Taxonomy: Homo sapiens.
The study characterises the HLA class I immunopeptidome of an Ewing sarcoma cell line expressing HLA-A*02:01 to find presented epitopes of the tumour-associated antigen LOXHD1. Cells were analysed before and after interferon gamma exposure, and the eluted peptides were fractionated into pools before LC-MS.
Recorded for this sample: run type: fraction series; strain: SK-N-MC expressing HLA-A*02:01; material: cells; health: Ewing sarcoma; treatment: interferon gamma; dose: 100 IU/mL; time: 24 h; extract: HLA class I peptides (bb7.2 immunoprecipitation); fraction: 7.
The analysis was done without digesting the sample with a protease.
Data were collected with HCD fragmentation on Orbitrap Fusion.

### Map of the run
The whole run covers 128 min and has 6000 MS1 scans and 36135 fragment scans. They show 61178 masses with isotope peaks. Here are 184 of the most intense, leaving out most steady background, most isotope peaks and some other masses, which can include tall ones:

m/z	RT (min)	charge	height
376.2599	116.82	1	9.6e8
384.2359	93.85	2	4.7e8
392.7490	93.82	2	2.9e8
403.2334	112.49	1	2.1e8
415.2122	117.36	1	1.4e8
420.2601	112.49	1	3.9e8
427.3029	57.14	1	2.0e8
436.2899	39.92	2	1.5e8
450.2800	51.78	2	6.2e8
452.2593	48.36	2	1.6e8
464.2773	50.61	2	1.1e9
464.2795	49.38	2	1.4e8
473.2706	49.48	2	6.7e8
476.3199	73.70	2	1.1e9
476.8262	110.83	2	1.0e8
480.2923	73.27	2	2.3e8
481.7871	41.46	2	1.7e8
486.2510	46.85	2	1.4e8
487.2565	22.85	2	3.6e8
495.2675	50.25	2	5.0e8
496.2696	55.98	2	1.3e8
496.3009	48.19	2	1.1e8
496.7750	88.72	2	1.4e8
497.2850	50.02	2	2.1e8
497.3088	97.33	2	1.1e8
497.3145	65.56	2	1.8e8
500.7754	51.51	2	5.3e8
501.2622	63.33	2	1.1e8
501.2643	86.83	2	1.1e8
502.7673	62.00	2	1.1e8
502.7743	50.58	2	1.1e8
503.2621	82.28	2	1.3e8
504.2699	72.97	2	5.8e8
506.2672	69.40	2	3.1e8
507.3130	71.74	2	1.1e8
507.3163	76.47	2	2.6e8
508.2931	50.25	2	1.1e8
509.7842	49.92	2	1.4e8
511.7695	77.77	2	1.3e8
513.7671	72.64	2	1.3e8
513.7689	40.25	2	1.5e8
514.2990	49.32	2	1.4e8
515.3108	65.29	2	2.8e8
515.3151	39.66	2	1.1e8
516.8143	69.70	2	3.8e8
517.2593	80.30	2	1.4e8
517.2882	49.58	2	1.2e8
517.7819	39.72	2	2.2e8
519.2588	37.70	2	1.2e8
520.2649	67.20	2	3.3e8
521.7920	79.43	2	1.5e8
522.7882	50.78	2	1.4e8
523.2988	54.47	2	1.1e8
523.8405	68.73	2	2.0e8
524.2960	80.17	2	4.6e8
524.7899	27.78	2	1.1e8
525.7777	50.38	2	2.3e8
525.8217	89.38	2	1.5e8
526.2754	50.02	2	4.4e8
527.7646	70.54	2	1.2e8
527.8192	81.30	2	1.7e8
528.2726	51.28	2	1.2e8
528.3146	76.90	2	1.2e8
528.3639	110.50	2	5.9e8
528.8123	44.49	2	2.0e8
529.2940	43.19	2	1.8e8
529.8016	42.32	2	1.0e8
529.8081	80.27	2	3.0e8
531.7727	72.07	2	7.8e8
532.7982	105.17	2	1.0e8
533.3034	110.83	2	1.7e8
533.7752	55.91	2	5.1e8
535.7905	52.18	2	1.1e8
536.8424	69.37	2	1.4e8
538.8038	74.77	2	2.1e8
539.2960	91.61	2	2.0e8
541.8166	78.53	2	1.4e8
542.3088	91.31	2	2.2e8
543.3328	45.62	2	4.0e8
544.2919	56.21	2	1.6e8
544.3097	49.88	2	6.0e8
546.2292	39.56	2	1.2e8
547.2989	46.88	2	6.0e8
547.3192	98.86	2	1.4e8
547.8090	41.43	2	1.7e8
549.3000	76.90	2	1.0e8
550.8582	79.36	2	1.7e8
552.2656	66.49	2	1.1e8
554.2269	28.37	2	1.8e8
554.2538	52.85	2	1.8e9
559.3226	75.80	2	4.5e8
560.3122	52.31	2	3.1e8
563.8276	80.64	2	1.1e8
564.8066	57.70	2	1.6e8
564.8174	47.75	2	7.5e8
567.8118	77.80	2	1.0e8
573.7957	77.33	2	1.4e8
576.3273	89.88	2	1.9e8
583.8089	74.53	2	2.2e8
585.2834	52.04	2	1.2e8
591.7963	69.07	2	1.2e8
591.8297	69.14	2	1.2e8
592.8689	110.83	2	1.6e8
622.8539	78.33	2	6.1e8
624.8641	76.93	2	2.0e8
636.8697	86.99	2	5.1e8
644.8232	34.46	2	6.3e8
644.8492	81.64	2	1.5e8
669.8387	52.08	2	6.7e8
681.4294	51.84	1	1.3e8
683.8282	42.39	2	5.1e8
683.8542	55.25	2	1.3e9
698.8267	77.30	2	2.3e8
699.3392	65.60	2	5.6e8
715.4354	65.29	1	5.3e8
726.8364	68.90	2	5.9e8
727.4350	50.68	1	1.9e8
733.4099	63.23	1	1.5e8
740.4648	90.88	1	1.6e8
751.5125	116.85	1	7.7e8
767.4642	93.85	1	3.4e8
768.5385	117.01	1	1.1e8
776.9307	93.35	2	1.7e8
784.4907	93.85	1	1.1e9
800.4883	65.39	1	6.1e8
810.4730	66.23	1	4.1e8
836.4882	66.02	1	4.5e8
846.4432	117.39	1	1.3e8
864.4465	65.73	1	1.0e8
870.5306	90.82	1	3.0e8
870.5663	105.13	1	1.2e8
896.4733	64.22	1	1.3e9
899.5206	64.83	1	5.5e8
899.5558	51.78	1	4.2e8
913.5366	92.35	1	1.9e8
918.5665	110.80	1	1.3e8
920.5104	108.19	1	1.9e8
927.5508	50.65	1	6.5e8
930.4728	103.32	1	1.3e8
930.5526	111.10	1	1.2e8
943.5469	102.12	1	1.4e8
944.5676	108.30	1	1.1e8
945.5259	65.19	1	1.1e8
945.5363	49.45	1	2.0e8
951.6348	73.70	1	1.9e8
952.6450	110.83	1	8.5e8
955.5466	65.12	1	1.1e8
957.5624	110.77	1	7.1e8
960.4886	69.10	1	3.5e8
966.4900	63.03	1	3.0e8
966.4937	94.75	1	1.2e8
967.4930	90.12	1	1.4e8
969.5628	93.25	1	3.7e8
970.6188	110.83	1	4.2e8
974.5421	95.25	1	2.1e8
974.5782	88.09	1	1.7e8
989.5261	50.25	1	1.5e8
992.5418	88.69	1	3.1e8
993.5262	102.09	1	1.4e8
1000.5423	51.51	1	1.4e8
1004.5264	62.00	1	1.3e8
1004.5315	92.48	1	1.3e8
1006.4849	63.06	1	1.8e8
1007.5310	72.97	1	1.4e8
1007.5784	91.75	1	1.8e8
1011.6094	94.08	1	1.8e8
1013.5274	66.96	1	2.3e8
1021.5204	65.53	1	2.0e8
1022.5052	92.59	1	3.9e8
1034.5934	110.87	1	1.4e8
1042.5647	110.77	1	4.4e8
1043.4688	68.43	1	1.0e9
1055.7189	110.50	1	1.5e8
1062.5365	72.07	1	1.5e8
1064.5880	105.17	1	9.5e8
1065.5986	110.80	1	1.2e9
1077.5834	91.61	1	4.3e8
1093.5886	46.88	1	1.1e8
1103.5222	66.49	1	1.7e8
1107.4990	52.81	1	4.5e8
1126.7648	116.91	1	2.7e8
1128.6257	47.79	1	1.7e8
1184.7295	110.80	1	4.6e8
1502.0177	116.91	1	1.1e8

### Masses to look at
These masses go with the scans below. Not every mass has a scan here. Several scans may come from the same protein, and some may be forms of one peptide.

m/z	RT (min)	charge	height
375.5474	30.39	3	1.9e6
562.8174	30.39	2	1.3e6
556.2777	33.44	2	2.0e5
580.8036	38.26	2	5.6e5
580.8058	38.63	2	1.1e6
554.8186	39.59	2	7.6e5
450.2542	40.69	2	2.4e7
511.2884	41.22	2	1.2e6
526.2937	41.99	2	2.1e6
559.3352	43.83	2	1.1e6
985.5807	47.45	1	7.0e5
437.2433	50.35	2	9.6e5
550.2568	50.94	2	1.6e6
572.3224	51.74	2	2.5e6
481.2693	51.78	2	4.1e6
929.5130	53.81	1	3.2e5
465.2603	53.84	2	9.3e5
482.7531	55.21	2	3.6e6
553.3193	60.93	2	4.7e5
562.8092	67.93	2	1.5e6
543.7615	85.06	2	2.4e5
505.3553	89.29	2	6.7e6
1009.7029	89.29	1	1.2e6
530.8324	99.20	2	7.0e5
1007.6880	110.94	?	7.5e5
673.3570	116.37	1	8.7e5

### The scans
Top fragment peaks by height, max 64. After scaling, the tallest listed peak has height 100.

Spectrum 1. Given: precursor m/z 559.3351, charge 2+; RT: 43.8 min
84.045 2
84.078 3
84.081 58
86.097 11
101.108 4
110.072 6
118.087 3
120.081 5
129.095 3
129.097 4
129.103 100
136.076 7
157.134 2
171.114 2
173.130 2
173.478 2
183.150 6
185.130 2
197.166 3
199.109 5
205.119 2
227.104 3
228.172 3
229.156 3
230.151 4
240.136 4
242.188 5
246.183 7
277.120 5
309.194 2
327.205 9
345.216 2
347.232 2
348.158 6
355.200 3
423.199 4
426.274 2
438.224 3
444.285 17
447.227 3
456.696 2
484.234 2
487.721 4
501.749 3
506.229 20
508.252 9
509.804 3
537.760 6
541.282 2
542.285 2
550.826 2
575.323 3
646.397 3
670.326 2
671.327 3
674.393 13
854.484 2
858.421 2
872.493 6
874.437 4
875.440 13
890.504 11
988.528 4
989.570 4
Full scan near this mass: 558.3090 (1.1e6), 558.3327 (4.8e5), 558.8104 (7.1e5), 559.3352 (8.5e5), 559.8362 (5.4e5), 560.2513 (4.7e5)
Top hit: KVFEAVPTKV
Confidence: 99%
Protein: DEP domain-containing protein 7 (DEPDC7, Q96QD5)
Fragment ions: y1 = 118.087, y2 = 246.183, y3 = 347.232, y4 = 444.285, y8 = 890.504, y9 = 989.570, b2 = 228.172, b5 = 575.323, b6 = 674.393, b8 = 872.493, y2-NH3 = 229.156, y4-H2O = 426.274, b8-H2O = 854.484, a1 = 101.108, a6 = 646.397, precursor-NH3²⁺ = 550.826, imm E-H2O = 84.045, imm K-NH3 = 84.081, imm F = 120.081

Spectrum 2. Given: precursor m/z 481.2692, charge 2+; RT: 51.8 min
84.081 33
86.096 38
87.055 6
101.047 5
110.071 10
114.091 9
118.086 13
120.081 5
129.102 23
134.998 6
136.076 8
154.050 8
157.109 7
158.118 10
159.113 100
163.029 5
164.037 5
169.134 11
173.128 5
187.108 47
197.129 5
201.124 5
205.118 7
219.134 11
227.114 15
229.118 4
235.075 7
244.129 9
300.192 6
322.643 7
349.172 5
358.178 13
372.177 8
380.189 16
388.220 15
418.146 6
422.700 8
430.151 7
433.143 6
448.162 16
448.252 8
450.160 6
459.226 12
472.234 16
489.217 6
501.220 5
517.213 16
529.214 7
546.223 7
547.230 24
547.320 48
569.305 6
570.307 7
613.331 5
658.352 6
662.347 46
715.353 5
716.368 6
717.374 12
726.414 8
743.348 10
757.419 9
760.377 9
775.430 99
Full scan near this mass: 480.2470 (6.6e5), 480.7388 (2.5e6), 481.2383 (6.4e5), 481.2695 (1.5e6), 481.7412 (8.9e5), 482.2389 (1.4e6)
Top hit: SVLDSRVSV
Confidence: 99%
Protein: DmX-like protein 2 (DMXL2, Q8TDJ6)
Fragment ions: y1 = 118.086, y2 = 205.118, y5 = 547.320, y6 = 662.347, y7 = 775.430, y7²⁺ = 388.220, b2 = 187.108, b3 = 300.192, b6 = 658.352, b7 = 757.419, a2 = 159.113, LD-CO internal = 201.124, LD internal = 229.118, imm L/I = 86.096

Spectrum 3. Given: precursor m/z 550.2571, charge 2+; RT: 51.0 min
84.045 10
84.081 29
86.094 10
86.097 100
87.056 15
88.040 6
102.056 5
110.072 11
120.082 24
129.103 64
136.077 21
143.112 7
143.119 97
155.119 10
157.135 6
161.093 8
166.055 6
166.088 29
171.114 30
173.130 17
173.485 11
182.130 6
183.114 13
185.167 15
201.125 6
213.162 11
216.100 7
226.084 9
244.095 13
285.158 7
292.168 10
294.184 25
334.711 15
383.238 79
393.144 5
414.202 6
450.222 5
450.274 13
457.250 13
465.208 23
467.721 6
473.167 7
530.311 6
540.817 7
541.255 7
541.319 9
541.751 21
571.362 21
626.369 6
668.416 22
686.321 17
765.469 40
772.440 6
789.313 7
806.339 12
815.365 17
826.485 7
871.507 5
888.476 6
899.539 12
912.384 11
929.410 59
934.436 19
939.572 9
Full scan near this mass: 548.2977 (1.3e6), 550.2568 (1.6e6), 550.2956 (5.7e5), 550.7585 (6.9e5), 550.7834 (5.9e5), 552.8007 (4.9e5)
Top hit: GLNENDYKF
Confidence: 99%
Protein: Unconventional myosin-VI (MYO6, Q9UM54)
Fragment ions: y1 = 166.088, y2 = 294.184, y3 = 457.250, y5 = 686.321, y6 = 815.365, y7 = 929.410, y7²⁺ = 465.208, b2 = 171.114, b3 = 285.158, b4 = 414.202, b7 = 806.339, b8 = 934.436, b8²⁺ = 467.721, y7-NH3 = 912.384, b7-NH3 = 789.313, a2 = 143.119, precursor-H2O²⁺ = 541.255, precursor-NH3²⁺ = 541.751, NE-CO internal = 216.100, NE-H2O internal = 226.084, NE internal = 244.095, YK internal = 292.168, NDY internal = 393.144, NEND internal = 473.167, imm E-H2O = 84.045, imm K-NH3 = 84.081, imm L/I = 86.097, imm N = 87.056, imm D = 88.040, imm E = 102.056, imm F = 120.082, imm Y = 136.077

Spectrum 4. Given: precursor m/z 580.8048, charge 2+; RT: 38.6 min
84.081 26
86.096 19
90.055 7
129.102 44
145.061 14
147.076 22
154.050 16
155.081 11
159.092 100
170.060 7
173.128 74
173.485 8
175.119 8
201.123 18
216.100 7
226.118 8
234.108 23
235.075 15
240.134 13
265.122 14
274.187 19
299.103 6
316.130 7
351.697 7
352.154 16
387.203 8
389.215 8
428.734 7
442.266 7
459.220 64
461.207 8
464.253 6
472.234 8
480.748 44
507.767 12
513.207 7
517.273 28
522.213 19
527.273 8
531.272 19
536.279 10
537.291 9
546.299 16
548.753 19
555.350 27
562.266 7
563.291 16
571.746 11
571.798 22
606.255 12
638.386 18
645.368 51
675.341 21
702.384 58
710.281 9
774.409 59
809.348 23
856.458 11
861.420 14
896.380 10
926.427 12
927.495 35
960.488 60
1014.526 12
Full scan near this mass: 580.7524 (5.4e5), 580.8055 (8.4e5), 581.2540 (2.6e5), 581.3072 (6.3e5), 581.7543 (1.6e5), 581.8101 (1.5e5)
Top hit: KIAELM[+15.9949]PGASGA
Confidence: 99%
Protein: 26S proteasome regulatory subunit 8 (PSMC5, P62195)
Fragment ions: y1 = 90.055, y2 = 147.076, y3 = 234.108, y6 = 459.220, y7 = 606.255, b4 = 442.266, b5 = 555.350, b6 = 702.384, b6²⁺ = 351.697, b8 = 856.458, b8²⁺ = 428.734, b9 = 927.495, b9²⁺ = 464.253, b10 = 1014.526, b10²⁺ = 507.767, b11²⁺ = 536.279, y3-H2O = 216.100, b6-CH4SO = 638.386, b11-H2O²⁺ = 527.273, precursor-H2O²⁺ = 571.798, PGA internal = 226.118, AELM[+15.9949] internal = 461.207, imm K-NH3 = 84.081, imm L/I = 86.096

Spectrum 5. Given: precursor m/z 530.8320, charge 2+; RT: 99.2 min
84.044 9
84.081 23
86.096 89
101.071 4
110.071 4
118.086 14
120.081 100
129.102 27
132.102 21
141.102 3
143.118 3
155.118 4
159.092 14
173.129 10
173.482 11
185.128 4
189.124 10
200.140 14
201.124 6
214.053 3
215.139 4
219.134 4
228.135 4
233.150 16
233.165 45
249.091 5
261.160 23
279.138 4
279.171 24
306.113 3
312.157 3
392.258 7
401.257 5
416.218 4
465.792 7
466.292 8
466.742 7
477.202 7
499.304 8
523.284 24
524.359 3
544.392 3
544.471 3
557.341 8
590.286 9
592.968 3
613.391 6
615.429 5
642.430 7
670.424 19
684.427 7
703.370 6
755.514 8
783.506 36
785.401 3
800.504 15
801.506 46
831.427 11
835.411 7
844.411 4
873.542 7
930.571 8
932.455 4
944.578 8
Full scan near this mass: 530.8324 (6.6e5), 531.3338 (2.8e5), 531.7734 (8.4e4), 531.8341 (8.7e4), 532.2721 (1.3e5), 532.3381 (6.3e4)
Top hit: FIWAKILAV
Confidence: 65%
Alternatives: anything else - 35%
Protein: Regulatory-associated protein of mTOR (RPTOR, Q8N122), if the peptide is right
Fragment ions: y1 = 118.086, y2 = 189.124, y7 = 800.504, b2 = 261.160, a2 = 233.165, IWAK internal = 499.304, imm K-NH3 = 84.081, imm L/I = 86.096, imm F = 120.081, imm W = 159.092

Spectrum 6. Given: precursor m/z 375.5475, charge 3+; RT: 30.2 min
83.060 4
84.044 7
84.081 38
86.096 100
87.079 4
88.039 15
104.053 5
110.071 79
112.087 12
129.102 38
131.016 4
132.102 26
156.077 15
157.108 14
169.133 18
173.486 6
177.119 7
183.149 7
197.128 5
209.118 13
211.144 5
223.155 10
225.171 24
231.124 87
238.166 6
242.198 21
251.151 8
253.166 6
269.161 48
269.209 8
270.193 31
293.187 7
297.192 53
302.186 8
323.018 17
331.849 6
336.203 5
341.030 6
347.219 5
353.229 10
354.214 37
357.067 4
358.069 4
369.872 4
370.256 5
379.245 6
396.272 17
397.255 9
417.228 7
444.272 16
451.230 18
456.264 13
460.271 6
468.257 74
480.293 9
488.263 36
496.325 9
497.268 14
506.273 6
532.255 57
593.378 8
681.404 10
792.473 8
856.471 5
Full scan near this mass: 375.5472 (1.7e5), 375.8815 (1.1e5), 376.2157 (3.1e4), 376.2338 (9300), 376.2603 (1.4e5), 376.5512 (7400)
Top hit: RLM[+15.9949]DPVKHI
Confidence: 99%
Protein: DmX-like protein 2 (DMXL2, Q8TDJ6)
Fragment ions: y1 = 132.102, y2 = 269.161, y3 = 397.255, y4 = 496.325, y5 = 593.378, y5²⁺ = 297.192, b2 = 270.193, b3 = 417.228, b3²⁺ = 209.118, b4 = 532.255, b7 = 856.471, b8²⁺ = 497.268, y2-H2O = 251.151, y3-H2O = 379.245, b2-NH3 = 253.166, b3-CH4SO = 353.229, b4-CH4SO = 468.257, b7-CH4SO = 792.473, b8-H2O²⁺ = 488.263, a2 = 242.198, precursor-CH4SO³⁺ = 354.214, precursor-NH3³⁺ = 369.872, PV-CO internal = 169.133, PV internal = 197.128, imm K-NH3 = 84.081, imm L/I = 86.096, imm D = 88.039, imm M = 104.053, imm H = 110.071, imm R-NH3 = 112.087

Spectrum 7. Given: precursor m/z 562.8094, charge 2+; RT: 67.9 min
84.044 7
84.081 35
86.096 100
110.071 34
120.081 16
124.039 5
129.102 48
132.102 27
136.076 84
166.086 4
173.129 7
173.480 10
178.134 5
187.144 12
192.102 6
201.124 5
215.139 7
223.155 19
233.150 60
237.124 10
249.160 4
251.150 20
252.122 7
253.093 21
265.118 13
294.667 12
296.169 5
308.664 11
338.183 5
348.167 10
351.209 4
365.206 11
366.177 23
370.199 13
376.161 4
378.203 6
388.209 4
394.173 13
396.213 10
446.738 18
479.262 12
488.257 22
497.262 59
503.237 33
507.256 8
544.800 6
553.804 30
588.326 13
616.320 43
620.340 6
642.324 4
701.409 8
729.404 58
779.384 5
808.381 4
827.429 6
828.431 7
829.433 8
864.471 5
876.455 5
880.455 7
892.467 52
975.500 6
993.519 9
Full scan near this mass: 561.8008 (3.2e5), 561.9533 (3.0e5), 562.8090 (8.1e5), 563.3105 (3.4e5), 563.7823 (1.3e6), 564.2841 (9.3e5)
Top hit: HIHDILYTI
Confidence: 99%
Protein: DmX-like protein 2 (DMXL2, Q8TDJ6)
Fragment ions: y1 = 132.102, y2 = 233.150, y3 = 396.213, b2 = 251.150, b3 = 388.209, b4 = 503.237, b4²⁺ = 252.122, b5 = 616.320, b5²⁺ = 308.664, b6 = 729.404, b6²⁺ = 365.206, b7 = 892.467, b7²⁺ = 446.738, b8 = 993.519, b8²⁺ = 497.262, y2-H2O = 215.139, y3-H2O = 378.203, b3-H2O = 370.199, b8-H2O = 975.500, b8-H2O²⁺ = 488.257, a2 = 223.155, a5 = 588.326, a6 = 701.409, a7 = 864.471, precursor-H2O²⁺ = 553.804, YT-CO internal = 237.124, HD internal = 253.093, YT internal = 265.118, IHD internal = 366.177, IHDI internal = 479.262, imm L/I = 86.096, imm H = 110.071, imm Y = 136.076

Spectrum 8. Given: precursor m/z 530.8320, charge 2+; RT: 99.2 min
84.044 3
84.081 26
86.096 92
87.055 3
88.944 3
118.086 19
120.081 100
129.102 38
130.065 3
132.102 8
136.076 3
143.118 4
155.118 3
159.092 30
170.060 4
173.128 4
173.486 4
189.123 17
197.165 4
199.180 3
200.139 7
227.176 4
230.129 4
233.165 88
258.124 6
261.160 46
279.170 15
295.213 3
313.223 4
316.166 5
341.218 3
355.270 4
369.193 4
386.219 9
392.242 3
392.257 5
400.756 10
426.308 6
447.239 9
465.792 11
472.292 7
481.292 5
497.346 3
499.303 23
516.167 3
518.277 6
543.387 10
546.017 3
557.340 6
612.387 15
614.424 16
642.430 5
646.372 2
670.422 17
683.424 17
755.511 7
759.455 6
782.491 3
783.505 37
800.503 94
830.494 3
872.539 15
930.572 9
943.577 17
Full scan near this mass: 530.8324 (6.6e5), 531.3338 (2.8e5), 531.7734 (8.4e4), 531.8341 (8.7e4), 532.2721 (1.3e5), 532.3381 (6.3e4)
Top hit: FIWAKILAV
Confidence: 99%
Protein: Regulatory-associated protein of mTOR (RPTOR, Q8N122)
Fragment ions: y1 = 118.086, y2 = 189.123, y5 = 543.387, y6 = 614.424, y7 = 800.503, y7²⁺ = 400.756, b2 = 261.160, b3 = 447.239, b4 = 518.277, b5 = 646.372, b6 = 759.455, b7 = 872.539, b8 = 943.577, b8²⁺ = 472.292, y7-NH3²⁺ = 392.242, a2 = 233.165, IL-CO internal = 199.180, AK internal = 200.139, IL internal = 227.176, WA-CO internal = 230.129, WA internal = 258.124, AKI internal = 313.223, KIL internal = 355.270, WAK internal = 386.219, AKIL internal = 426.308, IWAK internal = 499.303, imm K-NH3 = 84.081, imm L/I = 86.096, imm F = 120.081, imm W = 159.092

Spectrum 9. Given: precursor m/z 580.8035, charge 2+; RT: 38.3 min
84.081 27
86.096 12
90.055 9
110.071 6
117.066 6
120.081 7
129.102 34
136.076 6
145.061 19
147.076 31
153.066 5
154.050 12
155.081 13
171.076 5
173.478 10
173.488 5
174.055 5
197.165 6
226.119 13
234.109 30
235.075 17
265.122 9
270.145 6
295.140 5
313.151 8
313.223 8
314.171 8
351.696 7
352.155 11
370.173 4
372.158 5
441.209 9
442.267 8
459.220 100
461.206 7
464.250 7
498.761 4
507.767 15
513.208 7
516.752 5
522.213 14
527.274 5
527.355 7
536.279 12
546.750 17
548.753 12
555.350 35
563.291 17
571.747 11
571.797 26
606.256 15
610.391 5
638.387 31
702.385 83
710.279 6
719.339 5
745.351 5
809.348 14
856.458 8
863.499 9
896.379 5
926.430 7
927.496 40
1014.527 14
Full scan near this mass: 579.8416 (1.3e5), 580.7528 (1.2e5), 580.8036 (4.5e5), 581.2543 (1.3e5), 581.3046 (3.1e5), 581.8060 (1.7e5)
The same precursor as scan 4 and at about the same time. The peaks in common include scan 4's b10, b10²⁺, b11²⁺, y1, y2, y3, y6 and y7.
Top hit: KIAELM[+15.9949]PGASGA
Confidence: 99%
Protein: 26S proteasome regulatory subunit 8 (PSMC5, P62195)
Fragment ions: y1 = 90.055, y2 = 147.076, y3 = 234.109, y6 = 459.220, y7 = 606.256, y8 = 719.339, b3 = 313.223, b4 = 442.267, b5 = 555.350, b6 = 702.385, b6²⁺ = 351.696, b8 = 856.458, b9 = 927.496, b9²⁺ = 464.250, b10 = 1014.527, b10²⁺ = 507.767, b11²⁺ = 536.279, y6-H2O = 441.209, b6-CH4SO = 638.387, b9-CH4SO = 863.499, b10-H2O²⁺ = 498.761, b11-H2O²⁺ = 527.274, a5 = 527.355, precursor-H2O²⁺ = 571.797, SG-CO internal = 117.066, SG internal = 145.061, PG internal = 155.081, PGA internal = 226.119, PGAS internal = 313.151, IAE internal = 314.171, PGASG internal = 370.173, AELM[+15.9949] internal = 461.206, imm K-NH3 = 84.081, imm L/I = 86.096

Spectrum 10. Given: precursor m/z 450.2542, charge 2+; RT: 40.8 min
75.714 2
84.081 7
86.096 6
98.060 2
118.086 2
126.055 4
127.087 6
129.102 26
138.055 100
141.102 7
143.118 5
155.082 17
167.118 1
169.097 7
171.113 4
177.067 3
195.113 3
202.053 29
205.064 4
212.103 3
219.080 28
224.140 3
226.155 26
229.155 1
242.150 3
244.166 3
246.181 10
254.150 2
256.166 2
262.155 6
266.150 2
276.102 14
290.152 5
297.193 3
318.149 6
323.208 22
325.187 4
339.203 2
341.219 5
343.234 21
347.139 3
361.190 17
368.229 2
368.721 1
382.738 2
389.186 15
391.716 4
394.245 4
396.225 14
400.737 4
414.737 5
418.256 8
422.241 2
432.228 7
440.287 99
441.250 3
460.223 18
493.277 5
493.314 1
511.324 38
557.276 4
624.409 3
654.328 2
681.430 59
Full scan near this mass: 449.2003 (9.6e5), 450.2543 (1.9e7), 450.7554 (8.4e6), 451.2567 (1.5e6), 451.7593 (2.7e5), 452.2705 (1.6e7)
Top hit: AM[+15.9949]GIAPPKV
Confidence: 99%
Protein: U4/U6 small nuclear ribonucleoprotein Prp3 (PRPF3, O43395)
Fragment ions: y1 = 118.086, y2 = 246.181, y3 = 343.234, y4 = 440.287, y5 = 511.324, y5²⁺ = 256.166, y6 = 624.409, y7 = 681.430, y7²⁺ = 341.219, y8²⁺ = 414.737, b2 = 219.080, b3 = 276.102, b4 = 389.186, b5 = 460.223, b6 = 557.276, b7 = 654.328, b8²⁺ = 391.716, y2-NH3 = 229.155, y8-CH4SO²⁺ = 382.738, b2-CH4SO = 155.082, b3-CH4SO = 212.103, b4-CH4SO = 325.187, b5-CH4SO = 396.225, b6-CH4SO = 493.277, a4 = 361.190, a5 = 432.228, precursor-CH4SO²⁺ = 418.256, precursor-H2O²⁺ = 441.250, AP-CO internal = 141.102, GI-CO internal = 143.118, PP-CO internal = 167.118, AP internal = 169.097, GI internal = 171.113, PP internal = 195.113, M[+15.9949]G internal = 205.064, PK internal = 226.155, GIA internal = 242.150, APP internal = 266.150, M[+15.9949]GI internal = 318.149, PPK internal = 323.208, GIAP internal = 339.203, APPK internal = 394.245, imm K-NH3 = 84.081, imm L/I = 86.096

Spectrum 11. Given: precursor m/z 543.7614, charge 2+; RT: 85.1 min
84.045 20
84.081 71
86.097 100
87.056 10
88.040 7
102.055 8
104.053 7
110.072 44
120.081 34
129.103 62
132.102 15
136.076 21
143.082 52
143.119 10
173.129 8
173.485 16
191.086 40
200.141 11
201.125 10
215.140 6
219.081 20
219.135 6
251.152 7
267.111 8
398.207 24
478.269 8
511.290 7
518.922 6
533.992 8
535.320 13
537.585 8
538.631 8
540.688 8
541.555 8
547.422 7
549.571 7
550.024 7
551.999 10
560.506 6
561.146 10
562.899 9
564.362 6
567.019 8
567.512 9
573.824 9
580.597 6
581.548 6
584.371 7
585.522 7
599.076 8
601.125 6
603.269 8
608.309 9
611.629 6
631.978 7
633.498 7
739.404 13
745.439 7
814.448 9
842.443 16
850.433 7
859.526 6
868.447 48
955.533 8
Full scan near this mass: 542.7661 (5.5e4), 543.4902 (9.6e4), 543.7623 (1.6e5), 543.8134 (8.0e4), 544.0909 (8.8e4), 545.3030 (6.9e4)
Top hit: SMEDHLEIL
Confidence: 80%
Alternatives: anything else - 20%
Protein: DNA polymerase delta subunit 2 (POLD2, P49005), if the peptide is right
Fragment ions: y1 = 132.102, y6 = 739.404, y7 = 868.447, b2 = 219.081, y7-H2O = 850.433, a2 = 191.086, imm E-H2O = 84.045, imm L/I = 86.097, imm D = 88.040, imm E = 102.055, imm M = 104.053, imm H = 110.072

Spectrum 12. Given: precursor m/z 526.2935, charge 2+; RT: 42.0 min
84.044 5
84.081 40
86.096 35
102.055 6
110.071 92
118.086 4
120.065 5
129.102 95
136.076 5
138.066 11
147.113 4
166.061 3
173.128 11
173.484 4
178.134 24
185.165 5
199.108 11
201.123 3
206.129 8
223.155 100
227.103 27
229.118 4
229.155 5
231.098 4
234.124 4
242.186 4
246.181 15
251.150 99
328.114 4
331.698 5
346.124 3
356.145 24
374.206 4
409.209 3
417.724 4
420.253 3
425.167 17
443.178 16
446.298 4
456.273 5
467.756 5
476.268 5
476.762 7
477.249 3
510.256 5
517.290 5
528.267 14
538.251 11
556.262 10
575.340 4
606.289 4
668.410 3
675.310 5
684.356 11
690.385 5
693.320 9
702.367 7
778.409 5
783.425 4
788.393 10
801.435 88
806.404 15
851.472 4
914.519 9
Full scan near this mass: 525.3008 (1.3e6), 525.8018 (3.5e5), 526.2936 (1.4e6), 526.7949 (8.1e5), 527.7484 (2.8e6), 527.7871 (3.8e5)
Top hit: HLPEESLKV
Confidence: 99%
Protein: Centrosome-associated protein ALMS1 (ALMS1, Q8TCU4)
Fragment ions: y1 = 118.086, y2 = 246.181, y4 = 446.298, y5 = 575.340, y7 = 801.435, y8 = 914.519, b2 = 251.150, b4 = 477.249, b5 = 606.289, b6 = 693.320, b7 = 806.404, b8²⁺ = 467.756, y2-NH3 = 229.155, y7-H2O = 783.425, b6-H2O = 675.310, b7-H2O = 788.393, a2 = 223.155, a7 = 778.409, precursor-H2O²⁺ = 517.290, SL-CO internal = 173.128, PE-CO internal = 199.108, SL internal = 201.123, PE internal = 227.103, LK internal = 242.186, EES-H2O internal = 328.114, EES internal = 346.124, PEE internal = 356.145, PEES internal = 443.178, PEESL internal = 556.262, PEESLK internal = 684.356, imm E-H2O = 84.044, imm K-NH3 = 84.081, imm L/I = 86.096, imm E = 102.055, imm H = 110.071

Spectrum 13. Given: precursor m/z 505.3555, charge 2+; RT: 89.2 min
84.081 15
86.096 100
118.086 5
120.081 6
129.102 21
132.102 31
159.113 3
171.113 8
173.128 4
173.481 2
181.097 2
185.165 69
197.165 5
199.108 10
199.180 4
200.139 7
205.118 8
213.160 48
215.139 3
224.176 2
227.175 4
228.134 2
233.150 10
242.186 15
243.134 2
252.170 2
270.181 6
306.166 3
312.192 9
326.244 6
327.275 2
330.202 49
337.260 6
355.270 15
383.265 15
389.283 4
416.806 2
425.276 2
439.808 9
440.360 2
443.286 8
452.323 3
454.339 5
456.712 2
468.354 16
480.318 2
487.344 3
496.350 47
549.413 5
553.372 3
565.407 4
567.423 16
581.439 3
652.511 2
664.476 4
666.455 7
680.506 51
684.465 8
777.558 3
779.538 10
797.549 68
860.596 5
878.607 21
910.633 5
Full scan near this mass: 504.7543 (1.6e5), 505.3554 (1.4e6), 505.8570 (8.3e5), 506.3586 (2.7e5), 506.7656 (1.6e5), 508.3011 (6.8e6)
Top hit: VILKILPTL
Confidence: 99%
Protein: Interleukin enhancer-binding factor 2 (ILF2, Q12905)
Fragment ions: y1 = 132.102, y2 = 233.150, y3 = 330.202, y4 = 443.286, y6 = 684.465, y7 = 797.549, y8 = 910.633, b2 = 213.160, b3 = 326.244, b4 = 454.339, b5 = 567.423, b6 = 680.506, b7 = 777.558, b7²⁺ = 389.283, b8 = 878.607, b8²⁺ = 439.808, y2-H2O = 215.139, y3-H2O = 312.192, y4-H2O = 425.276, y6-H2O = 666.455, y7-H2O = 779.538, b5-H2O = 549.413, b8-H2O = 860.596, a2 = 185.165, a6 = 652.511, precursor-H2O²⁺ = 496.350, PT-CO internal = 171.113, PT-H2O internal = 181.097, PT internal = 199.108, IL-CO internal = 199.180, IL internal = 227.175, LK internal = 242.186, ILK internal = 355.270, KILP internal = 452.323, ILKI internal = 468.354, imm K-NH3 = 84.081, imm L/I = 86.096

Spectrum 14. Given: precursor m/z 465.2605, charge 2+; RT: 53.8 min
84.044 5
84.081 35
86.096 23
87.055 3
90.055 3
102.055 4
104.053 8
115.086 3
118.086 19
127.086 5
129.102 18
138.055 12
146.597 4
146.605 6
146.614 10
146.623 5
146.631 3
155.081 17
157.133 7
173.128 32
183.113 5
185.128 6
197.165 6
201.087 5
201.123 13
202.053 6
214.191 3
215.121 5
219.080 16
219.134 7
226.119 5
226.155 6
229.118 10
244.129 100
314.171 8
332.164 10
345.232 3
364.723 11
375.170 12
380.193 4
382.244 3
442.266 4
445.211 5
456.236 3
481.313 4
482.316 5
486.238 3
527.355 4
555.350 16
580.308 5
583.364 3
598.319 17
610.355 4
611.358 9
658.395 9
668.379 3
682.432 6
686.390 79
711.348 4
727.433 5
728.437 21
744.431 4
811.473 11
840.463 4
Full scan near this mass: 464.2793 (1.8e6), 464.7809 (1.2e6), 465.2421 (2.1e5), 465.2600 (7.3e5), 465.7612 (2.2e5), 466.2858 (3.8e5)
Relative to scan 9, the neutral mass is about 231.09 Da lighter. The peaks in common include scan 9's b4, b5 and y1. Moved by the same mass: that scan's y7 to 375.170 (y4 here).
Top hit: KIAELMPGA
Confidence: 99%
Protein: 26S proteasome regulatory subunit 8 (PSMC5, P62195)
Fragment ions: y1 = 90.055, y3 = 244.129, y4 = 375.170, b4 = 442.266, b5 = 555.350, b6 = 686.390, b8 = 840.463, y3-H2O = 226.119, b6-H2O = 668.379, a2 = 214.191, a5 = 527.355, a6 = 658.395, IAE internal = 314.171, AELM internal = 445.211, imm E-H2O = 84.044, imm K-NH3 = 84.081, imm L/I = 86.096, imm E = 102.055, imm M = 104.053

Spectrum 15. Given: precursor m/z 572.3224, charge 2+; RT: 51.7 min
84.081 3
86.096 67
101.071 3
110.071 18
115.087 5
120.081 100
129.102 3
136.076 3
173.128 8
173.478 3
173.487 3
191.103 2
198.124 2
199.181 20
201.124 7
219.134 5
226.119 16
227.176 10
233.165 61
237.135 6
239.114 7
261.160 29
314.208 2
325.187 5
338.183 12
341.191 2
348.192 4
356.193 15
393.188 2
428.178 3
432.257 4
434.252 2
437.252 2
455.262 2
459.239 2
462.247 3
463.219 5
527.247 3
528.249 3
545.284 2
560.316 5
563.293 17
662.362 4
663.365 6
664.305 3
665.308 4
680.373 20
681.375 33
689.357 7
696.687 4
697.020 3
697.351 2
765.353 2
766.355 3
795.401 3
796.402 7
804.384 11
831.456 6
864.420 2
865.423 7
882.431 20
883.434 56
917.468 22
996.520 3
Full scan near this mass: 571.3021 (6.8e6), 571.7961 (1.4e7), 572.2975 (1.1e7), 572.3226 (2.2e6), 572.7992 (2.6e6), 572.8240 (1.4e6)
Top hit: LILDEQGRTV
Confidence: 98%
Protein: U4/U6 small nuclear ribonucleoprotein Prp3 (PRPF3, O43395)
Fragment ions: y2 = 219.134, y4 = 432.257, y5 = 560.316, y6 = 689.357, y7 = 804.384, y8 = 917.468, y8²⁺ = 459.239, b2 = 227.176, y2-H2O = 201.124, a2 = 199.181, imm L/I = 86.096, imm Q = 101.071
Likely also present: FLSDPQVHTV (2+), giving b2 = 261.160, b3 = 348.192, y3 = 356.193, y4 = 455.262, b4 = 463.219, y6 = 680.373, y7 = 795.401, y8 = 882.431

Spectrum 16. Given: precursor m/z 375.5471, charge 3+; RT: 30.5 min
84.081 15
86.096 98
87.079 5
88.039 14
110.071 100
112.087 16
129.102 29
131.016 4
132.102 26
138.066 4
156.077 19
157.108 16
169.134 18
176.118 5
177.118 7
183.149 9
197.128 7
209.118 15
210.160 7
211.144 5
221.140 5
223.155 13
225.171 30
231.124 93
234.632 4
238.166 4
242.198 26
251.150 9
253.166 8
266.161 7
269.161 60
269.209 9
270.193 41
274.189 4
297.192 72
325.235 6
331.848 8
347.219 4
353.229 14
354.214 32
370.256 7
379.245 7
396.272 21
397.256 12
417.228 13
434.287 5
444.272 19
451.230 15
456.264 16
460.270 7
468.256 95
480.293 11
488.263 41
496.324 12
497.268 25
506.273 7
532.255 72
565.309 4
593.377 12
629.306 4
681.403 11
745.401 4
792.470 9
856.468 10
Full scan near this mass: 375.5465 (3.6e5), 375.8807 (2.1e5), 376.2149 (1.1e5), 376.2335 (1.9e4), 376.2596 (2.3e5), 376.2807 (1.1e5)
The same precursor as scan 6 and at about the same time. The peaks in common include scan 6's b7, b8²⁺, y1, y2, y3, y4, y5 and y5²⁺.
Top hit: RLM[+15.9949]DPVKHI
Confidence: 99%
Protein: DmX-like protein 2 (DMXL2, Q8TDJ6)
Fragment ions: y1 = 132.102, y2 = 269.161, y3 = 397.256, y4 = 496.324, y5 = 593.377, y5²⁺ = 297.192, b2 = 270.193, b3 = 417.228, b3²⁺ = 209.118, b4 = 532.255, b5 = 629.306, b7 = 856.468, b8²⁺ = 497.268, y2-H2O = 251.150, y3-H2O = 379.245, b2-NH3 = 253.166, b3-CH4SO = 353.229, b4-CH4SO = 468.256, b5-CH4SO = 565.309, b7-CH4SO = 792.470, b8-H2O²⁺ = 488.263, a2 = 242.198, precursor-CH4SO³⁺ = 354.214, PV-CO internal = 169.134, PV internal = 197.128, KH-CO internal = 238.166, KH internal = 266.161, imm K-NH3 = 84.081, imm L/I = 86.096, imm D = 88.039, imm H = 110.071, imm R-NH3 = 112.087

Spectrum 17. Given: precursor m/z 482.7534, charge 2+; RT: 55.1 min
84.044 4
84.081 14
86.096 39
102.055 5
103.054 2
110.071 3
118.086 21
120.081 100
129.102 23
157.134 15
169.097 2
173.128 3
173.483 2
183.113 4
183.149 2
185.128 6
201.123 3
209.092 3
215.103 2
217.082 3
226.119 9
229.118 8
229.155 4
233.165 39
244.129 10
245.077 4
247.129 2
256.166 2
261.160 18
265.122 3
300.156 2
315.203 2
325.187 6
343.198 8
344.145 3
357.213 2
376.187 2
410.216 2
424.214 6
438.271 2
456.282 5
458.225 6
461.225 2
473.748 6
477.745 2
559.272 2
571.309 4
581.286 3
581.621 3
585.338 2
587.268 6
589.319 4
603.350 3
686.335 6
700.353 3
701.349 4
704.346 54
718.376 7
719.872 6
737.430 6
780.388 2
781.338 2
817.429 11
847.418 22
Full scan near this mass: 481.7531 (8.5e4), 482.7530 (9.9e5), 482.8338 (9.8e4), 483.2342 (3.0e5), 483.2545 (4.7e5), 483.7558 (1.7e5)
Top hit: FLDKVDEV
Confidence: 99%
Protein: Long-chain fatty acid transport protein 2 (SLC27A2, O14975)
Fragment ions: y1 = 118.086, y2 = 247.129, y4 = 461.225, y5 = 589.319, y6 = 704.346, y7 = 817.429, b2 = 261.160, b3 = 376.187, b5 = 603.350, b6 = 718.376, b7 = 847.418, b7²⁺ = 424.214, y2-H2O = 229.118, y3-H2O = 344.145, y5-H2O = 571.309, y6-H2O = 686.335, b4-NH3²⁺ = 244.129, b5-H2O = 585.338, b6-NH3 = 701.349, a2 = 233.165, precursor-H2O²⁺ = 473.748, VD internal = 215.103, DE-CO internal = 217.082, DE internal = 245.077, DKV internal = 343.198, LDK internal = 357.213, LDKV internal = 456.282, DKVD internal = 458.225, imm E-H2O = 84.044, imm K-NH3 = 84.081, imm L/I = 86.096, imm E = 102.055, imm F = 120.081

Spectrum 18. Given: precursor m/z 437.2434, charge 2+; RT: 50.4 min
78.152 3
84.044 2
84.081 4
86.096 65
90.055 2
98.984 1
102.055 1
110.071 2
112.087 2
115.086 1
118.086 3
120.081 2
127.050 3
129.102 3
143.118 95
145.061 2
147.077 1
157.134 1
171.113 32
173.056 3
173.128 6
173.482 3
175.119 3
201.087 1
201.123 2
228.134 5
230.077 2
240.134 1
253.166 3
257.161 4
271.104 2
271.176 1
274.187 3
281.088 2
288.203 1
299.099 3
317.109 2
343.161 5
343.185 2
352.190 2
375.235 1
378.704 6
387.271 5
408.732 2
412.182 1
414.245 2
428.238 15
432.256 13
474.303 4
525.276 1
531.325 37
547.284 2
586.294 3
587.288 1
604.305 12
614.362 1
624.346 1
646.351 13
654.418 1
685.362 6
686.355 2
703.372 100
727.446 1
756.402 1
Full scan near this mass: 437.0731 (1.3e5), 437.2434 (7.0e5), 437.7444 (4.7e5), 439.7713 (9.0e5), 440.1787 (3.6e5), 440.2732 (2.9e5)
Top hit: GLGDGSIRV
Confidence: 99%
Protein: Regulatory-associated protein of mTOR (RPTOR, Q8N122)
Fragment ions: y1 = 118.086, y2 = 274.187, y3 = 387.271, y4 = 474.303, y5 = 531.325, y6 = 646.351, y7 = 703.372, y7²⁺ = 352.190, y8²⁺ = 408.732, b2 = 171.113, b3 = 228.134, b4 = 343.161, b8 = 756.402, b8²⁺ = 378.704, y2-NH3 = 257.161, y7-H2O = 685.362, y7-H2O²⁺ = 343.185, a2 = 143.118, precursor-H2O²⁺ = 428.238, GS-H2O internal = 127.050, GS internal = 145.061, GD internal = 173.056, SI-CO internal = 173.128, SI internal = 201.123, GDG internal = 230.077, GDGS internal = 317.109, GSIR internal = 414.245, imm L/I = 86.096, imm R-NH3 = 112.087

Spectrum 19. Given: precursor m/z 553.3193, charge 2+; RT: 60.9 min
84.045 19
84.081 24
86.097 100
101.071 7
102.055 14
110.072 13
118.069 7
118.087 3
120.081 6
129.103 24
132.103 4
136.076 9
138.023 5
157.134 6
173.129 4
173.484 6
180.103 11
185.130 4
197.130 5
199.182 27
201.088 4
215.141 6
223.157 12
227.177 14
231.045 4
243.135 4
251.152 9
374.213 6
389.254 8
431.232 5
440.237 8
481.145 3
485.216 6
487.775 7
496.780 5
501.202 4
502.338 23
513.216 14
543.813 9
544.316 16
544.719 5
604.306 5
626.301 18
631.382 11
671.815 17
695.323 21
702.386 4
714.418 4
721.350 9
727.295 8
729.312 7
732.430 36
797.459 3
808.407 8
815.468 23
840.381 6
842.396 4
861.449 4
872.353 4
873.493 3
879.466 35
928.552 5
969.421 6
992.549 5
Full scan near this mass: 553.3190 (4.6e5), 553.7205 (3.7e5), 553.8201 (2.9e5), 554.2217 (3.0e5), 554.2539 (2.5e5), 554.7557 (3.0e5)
Top hit: ILM[+15.9949]TELRTL
Confidence: 99%
Protein: DmX-like protein 2 (DMXL2, Q8TDJ6)
Fragment ions: y1 = 132.103, y3 = 389.254, y4 = 502.338, y5 = 631.382, y6 = 732.430, y7 = 879.466, y7²⁺ = 440.237, y8 = 992.549, y8²⁺ = 496.780, b2 = 227.177, b3 = 374.213, b5 = 604.306, b7 = 873.493, b8²⁺ = 487.775, y2-H2O = 215.141, y6-H2O = 714.418, y7-CH4SO = 815.468, y7-H2O = 861.449, y7-H2O²⁺ = 431.232, y8-CH4SO = 928.552, a2 = 199.182, precursor-H2O²⁺ = 544.316, EL internal = 243.135, imm E-H2O = 84.045, imm L/I = 86.097, imm E = 102.055

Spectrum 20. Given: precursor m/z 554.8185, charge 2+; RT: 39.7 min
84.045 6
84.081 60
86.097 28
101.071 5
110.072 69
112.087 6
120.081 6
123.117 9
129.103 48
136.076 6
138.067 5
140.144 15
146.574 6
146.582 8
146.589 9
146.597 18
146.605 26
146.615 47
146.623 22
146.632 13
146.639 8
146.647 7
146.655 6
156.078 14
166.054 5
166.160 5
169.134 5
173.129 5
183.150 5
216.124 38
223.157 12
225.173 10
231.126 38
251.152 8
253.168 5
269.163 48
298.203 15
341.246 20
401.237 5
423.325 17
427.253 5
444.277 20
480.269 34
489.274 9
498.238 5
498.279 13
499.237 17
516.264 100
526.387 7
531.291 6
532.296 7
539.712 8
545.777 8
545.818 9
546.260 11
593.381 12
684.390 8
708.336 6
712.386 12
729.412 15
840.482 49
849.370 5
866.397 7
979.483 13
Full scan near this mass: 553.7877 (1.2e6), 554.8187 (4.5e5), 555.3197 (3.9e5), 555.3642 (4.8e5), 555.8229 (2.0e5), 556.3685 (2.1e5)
Compared with scan 16, the neutral mass is about 16.00 Da lighter. The peaks in common include that scan's y2 and y5. Moved by the same mass, divided by the ion's charge: scan 16's b3 to 401.237, b4 to 516.264, b7 to 840.482, b8²⁺ to 489.274.
Top hit: RLMDPVKHI
Confidence: 99%
Protein: DmX-like protein 2 (DMXL2, Q8TDJ6)
Fragment ions: y2 = 269.163, y5 = 593.381, b3 = 401.237, b4 = 516.264, b6 = 712.386, b7 = 840.482, b8²⁺ = 489.274, y2-H2O = 251.152, b2-NH3 = 253.168, b4-NH3 = 499.237, b8-H2O²⁺ = 480.269, a6 = 684.390, precursor-H2O²⁺ = 545.818, imm K-NH3 = 84.081, imm L/I = 86.097, imm H = 110.072, imm R-NH3 = 112.087

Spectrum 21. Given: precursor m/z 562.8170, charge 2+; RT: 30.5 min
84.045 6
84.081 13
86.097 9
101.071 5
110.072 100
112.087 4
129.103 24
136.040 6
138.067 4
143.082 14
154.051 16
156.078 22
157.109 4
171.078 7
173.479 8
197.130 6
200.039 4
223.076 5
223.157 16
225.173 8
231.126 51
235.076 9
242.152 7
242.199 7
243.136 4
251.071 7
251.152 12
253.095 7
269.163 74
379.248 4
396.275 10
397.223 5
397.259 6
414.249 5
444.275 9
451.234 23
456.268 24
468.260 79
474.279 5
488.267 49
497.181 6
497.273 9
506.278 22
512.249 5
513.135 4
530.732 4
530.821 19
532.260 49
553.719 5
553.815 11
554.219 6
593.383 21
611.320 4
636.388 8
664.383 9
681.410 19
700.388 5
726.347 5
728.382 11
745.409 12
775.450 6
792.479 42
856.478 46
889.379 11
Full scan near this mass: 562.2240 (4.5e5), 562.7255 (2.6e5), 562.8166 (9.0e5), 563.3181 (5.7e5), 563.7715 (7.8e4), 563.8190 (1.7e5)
The same neutral mass as scan 16, in a different charge state and at about the same time. Recurring here: that scan's b4, b7, b8²⁺, y2, y3 and y5.
Top hit: RLM[+15.9949]DPVKHI
Confidence: 99%
Protein: DmX-like protein 2 (DMXL2, Q8TDJ6)
Fragment ions: y2 = 269.163, y3 = 397.259, y5 = 593.383, b4 = 532.260, b6 = 728.382, b7 = 856.478, b8²⁺ = 497.273, y2-H2O = 251.152, y3-H2O = 379.248, b4-CH4SO = 468.260, b6-CH4SO = 664.383, b7-CH4SO = 792.479, b8-H2O²⁺ = 488.267, a2 = 242.199, a6 = 700.388, precursor-CH4SO²⁺ = 530.821, precursor-H2O²⁺ = 553.815, imm K-NH3 = 84.081, imm L/I = 86.097, imm H = 110.072, imm R-NH3 = 112.087

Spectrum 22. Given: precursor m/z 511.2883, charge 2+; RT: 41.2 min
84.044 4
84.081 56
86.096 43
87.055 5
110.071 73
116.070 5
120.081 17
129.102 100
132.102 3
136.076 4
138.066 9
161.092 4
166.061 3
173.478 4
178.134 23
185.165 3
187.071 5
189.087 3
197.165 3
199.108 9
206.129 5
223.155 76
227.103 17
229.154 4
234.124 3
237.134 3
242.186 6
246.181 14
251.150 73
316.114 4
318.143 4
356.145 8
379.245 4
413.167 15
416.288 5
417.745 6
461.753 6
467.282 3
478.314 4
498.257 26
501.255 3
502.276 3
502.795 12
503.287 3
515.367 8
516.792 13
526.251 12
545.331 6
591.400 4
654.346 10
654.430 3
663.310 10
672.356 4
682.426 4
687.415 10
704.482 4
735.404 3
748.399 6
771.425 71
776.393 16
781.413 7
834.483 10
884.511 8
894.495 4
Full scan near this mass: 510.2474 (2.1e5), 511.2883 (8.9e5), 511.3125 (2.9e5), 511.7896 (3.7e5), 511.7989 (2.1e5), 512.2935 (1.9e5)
Top hit: HLPEEGLKV
Confidence: 99%
Protein: Centrosome-associated protein ALMS1 (ALMS1, Q8TCU4)
Fragment ions: y2 = 246.181, y4 = 416.288, y5 = 545.331, y7 = 771.425, y8 = 884.511, b2 = 251.150, b6 = 663.310, b7 = 776.393, y2-NH3 = 229.154, a2 = 223.155, a7 = 748.399, EG internal = 187.071, PE-CO internal = 199.108, PE internal = 227.103, LK internal = 242.186, EEG internal = 316.114, PEE internal = 356.145, PEEG internal = 413.167, PEEGL internal = 526.251, PEEGLK internal = 654.346, imm E-H2O = 84.044, imm K-NH3 = 84.081, imm L/I = 86.096, imm H = 110.071

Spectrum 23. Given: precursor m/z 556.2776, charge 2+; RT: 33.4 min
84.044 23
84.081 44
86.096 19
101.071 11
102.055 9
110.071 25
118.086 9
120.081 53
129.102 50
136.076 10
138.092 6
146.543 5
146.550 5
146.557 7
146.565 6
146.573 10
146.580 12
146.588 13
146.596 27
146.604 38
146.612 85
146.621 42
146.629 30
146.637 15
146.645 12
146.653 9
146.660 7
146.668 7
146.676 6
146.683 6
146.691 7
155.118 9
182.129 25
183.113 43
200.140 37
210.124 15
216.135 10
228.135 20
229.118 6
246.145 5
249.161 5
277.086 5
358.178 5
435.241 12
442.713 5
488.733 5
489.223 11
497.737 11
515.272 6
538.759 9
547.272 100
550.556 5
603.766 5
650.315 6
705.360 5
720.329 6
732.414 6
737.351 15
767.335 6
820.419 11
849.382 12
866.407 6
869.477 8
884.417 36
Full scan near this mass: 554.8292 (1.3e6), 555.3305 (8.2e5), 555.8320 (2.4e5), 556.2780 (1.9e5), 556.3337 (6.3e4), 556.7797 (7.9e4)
Top hit: QVFSKM[+15.9949]EQV
Confidence: 99%
Protein: ATP-binding cassette sub-family A member 2 (ABCA2, Q9BZC7)
Fragment ions: y1 = 118.086, y2 = 246.145, y5 = 650.315, y7 = 884.417, y7²⁺ = 442.713, b2 = 228.135, b7 = 866.407, b8²⁺ = 497.737, y2-NH3 = 229.118, y7-CH4SO = 820.419, b2-H2O = 210.124, b3-NH3 = 358.178, b7-NH3 = 849.382, b8-H2O²⁺ = 488.733, b8-NH3²⁺ = 489.223, a1 = 101.071, a2 = 200.140, precursor-H2O²⁺ = 547.272, imm E-H2O = 84.044, imm K-NH3 = 84.081, imm E = 102.055, imm F = 120.081

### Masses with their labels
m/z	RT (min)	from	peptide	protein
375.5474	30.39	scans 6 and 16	RLM[+15.9949]DPVKHI	DMXL2
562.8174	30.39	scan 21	RLM[+15.9949]DPVKHI	DMXL2
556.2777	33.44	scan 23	QVFSKM[+15.9949]EQV	ABCA2
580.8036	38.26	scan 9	KIAELM[+15.9949]PGASGA	PSMC5
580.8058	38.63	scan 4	KIAELM[+15.9949]PGASGA	PSMC5
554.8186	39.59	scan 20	RLMDPVKHI	DMXL2
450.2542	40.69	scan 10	AM[+15.9949]GIAPPKV	PRPF3
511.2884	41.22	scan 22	HLPEEGLKV	ALMS1
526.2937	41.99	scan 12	HLPEESLKV	ALMS1
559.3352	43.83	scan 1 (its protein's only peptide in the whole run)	KVFEAVPTKV	DEPDC7 (rests on one peptide)
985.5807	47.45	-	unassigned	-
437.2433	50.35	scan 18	GLGDGSIRV	RPTOR
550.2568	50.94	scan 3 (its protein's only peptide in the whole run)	GLNENDYKF	MYO6 (rests on one peptide)
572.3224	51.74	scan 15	LILDEQGRTV	PRPF3
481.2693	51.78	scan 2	SVLDSRVSV	DMXL2
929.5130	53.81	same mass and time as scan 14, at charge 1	KIAELMPGA	PSMC5
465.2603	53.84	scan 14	KIAELMPGA	PSMC5
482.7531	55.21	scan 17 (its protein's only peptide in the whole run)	FLDKVDEV	SLC27A2 (rests on one peptide)
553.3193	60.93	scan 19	ILM[+15.9949]TELRTL	DMXL2
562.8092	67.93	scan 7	HIHDILYTI	DMXL2
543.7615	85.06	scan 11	SMEDHLEIL (uncertain)	POLD2, if the peptide is right
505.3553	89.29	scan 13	VILKILPTL	ILF2
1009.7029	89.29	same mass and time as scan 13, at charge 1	VILKILPTL	ILF2
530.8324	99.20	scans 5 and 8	FIWAKILAV	RPTOR
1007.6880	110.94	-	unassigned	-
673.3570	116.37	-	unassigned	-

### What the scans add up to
- Scans 2, 6, 7, 16, 19, 20 and 21: 4 peptides of DmX-like protein 2 (DMXL2, Q8TDJ6). These scans cover residues 691-699, 1133-1141, 2050-2058 and 2229-2237 of its 3036 residues.
- Scans 4, 9 and 14: 2 peptides of 26S proteasome regulatory subunit 8 (PSMC5, P62195). These scans cover residues 346-357 of its 406 residues.
- Scans 8 and 18: 2 peptides of Regulatory-associated protein of mTOR (RPTOR, Q8N122). These scans cover residues 493-501 and 1184-1192 of its 1335 residues. Scan 5 may belong here too.
- Scans 10 and 15: 2 peptides of U4/U6 small nuclear ribonucleoprotein Prp3 (PRPF3, O43395). These scans cover residues 237-245 and 256-265 of its 683 residues.
- Scans 12 and 22: 2 peptides of Centrosome-associated protein ALMS1 (ALMS1, Q8TCU4). These scans cover residues 782-790 and 1068-1076 of its 4168 residues.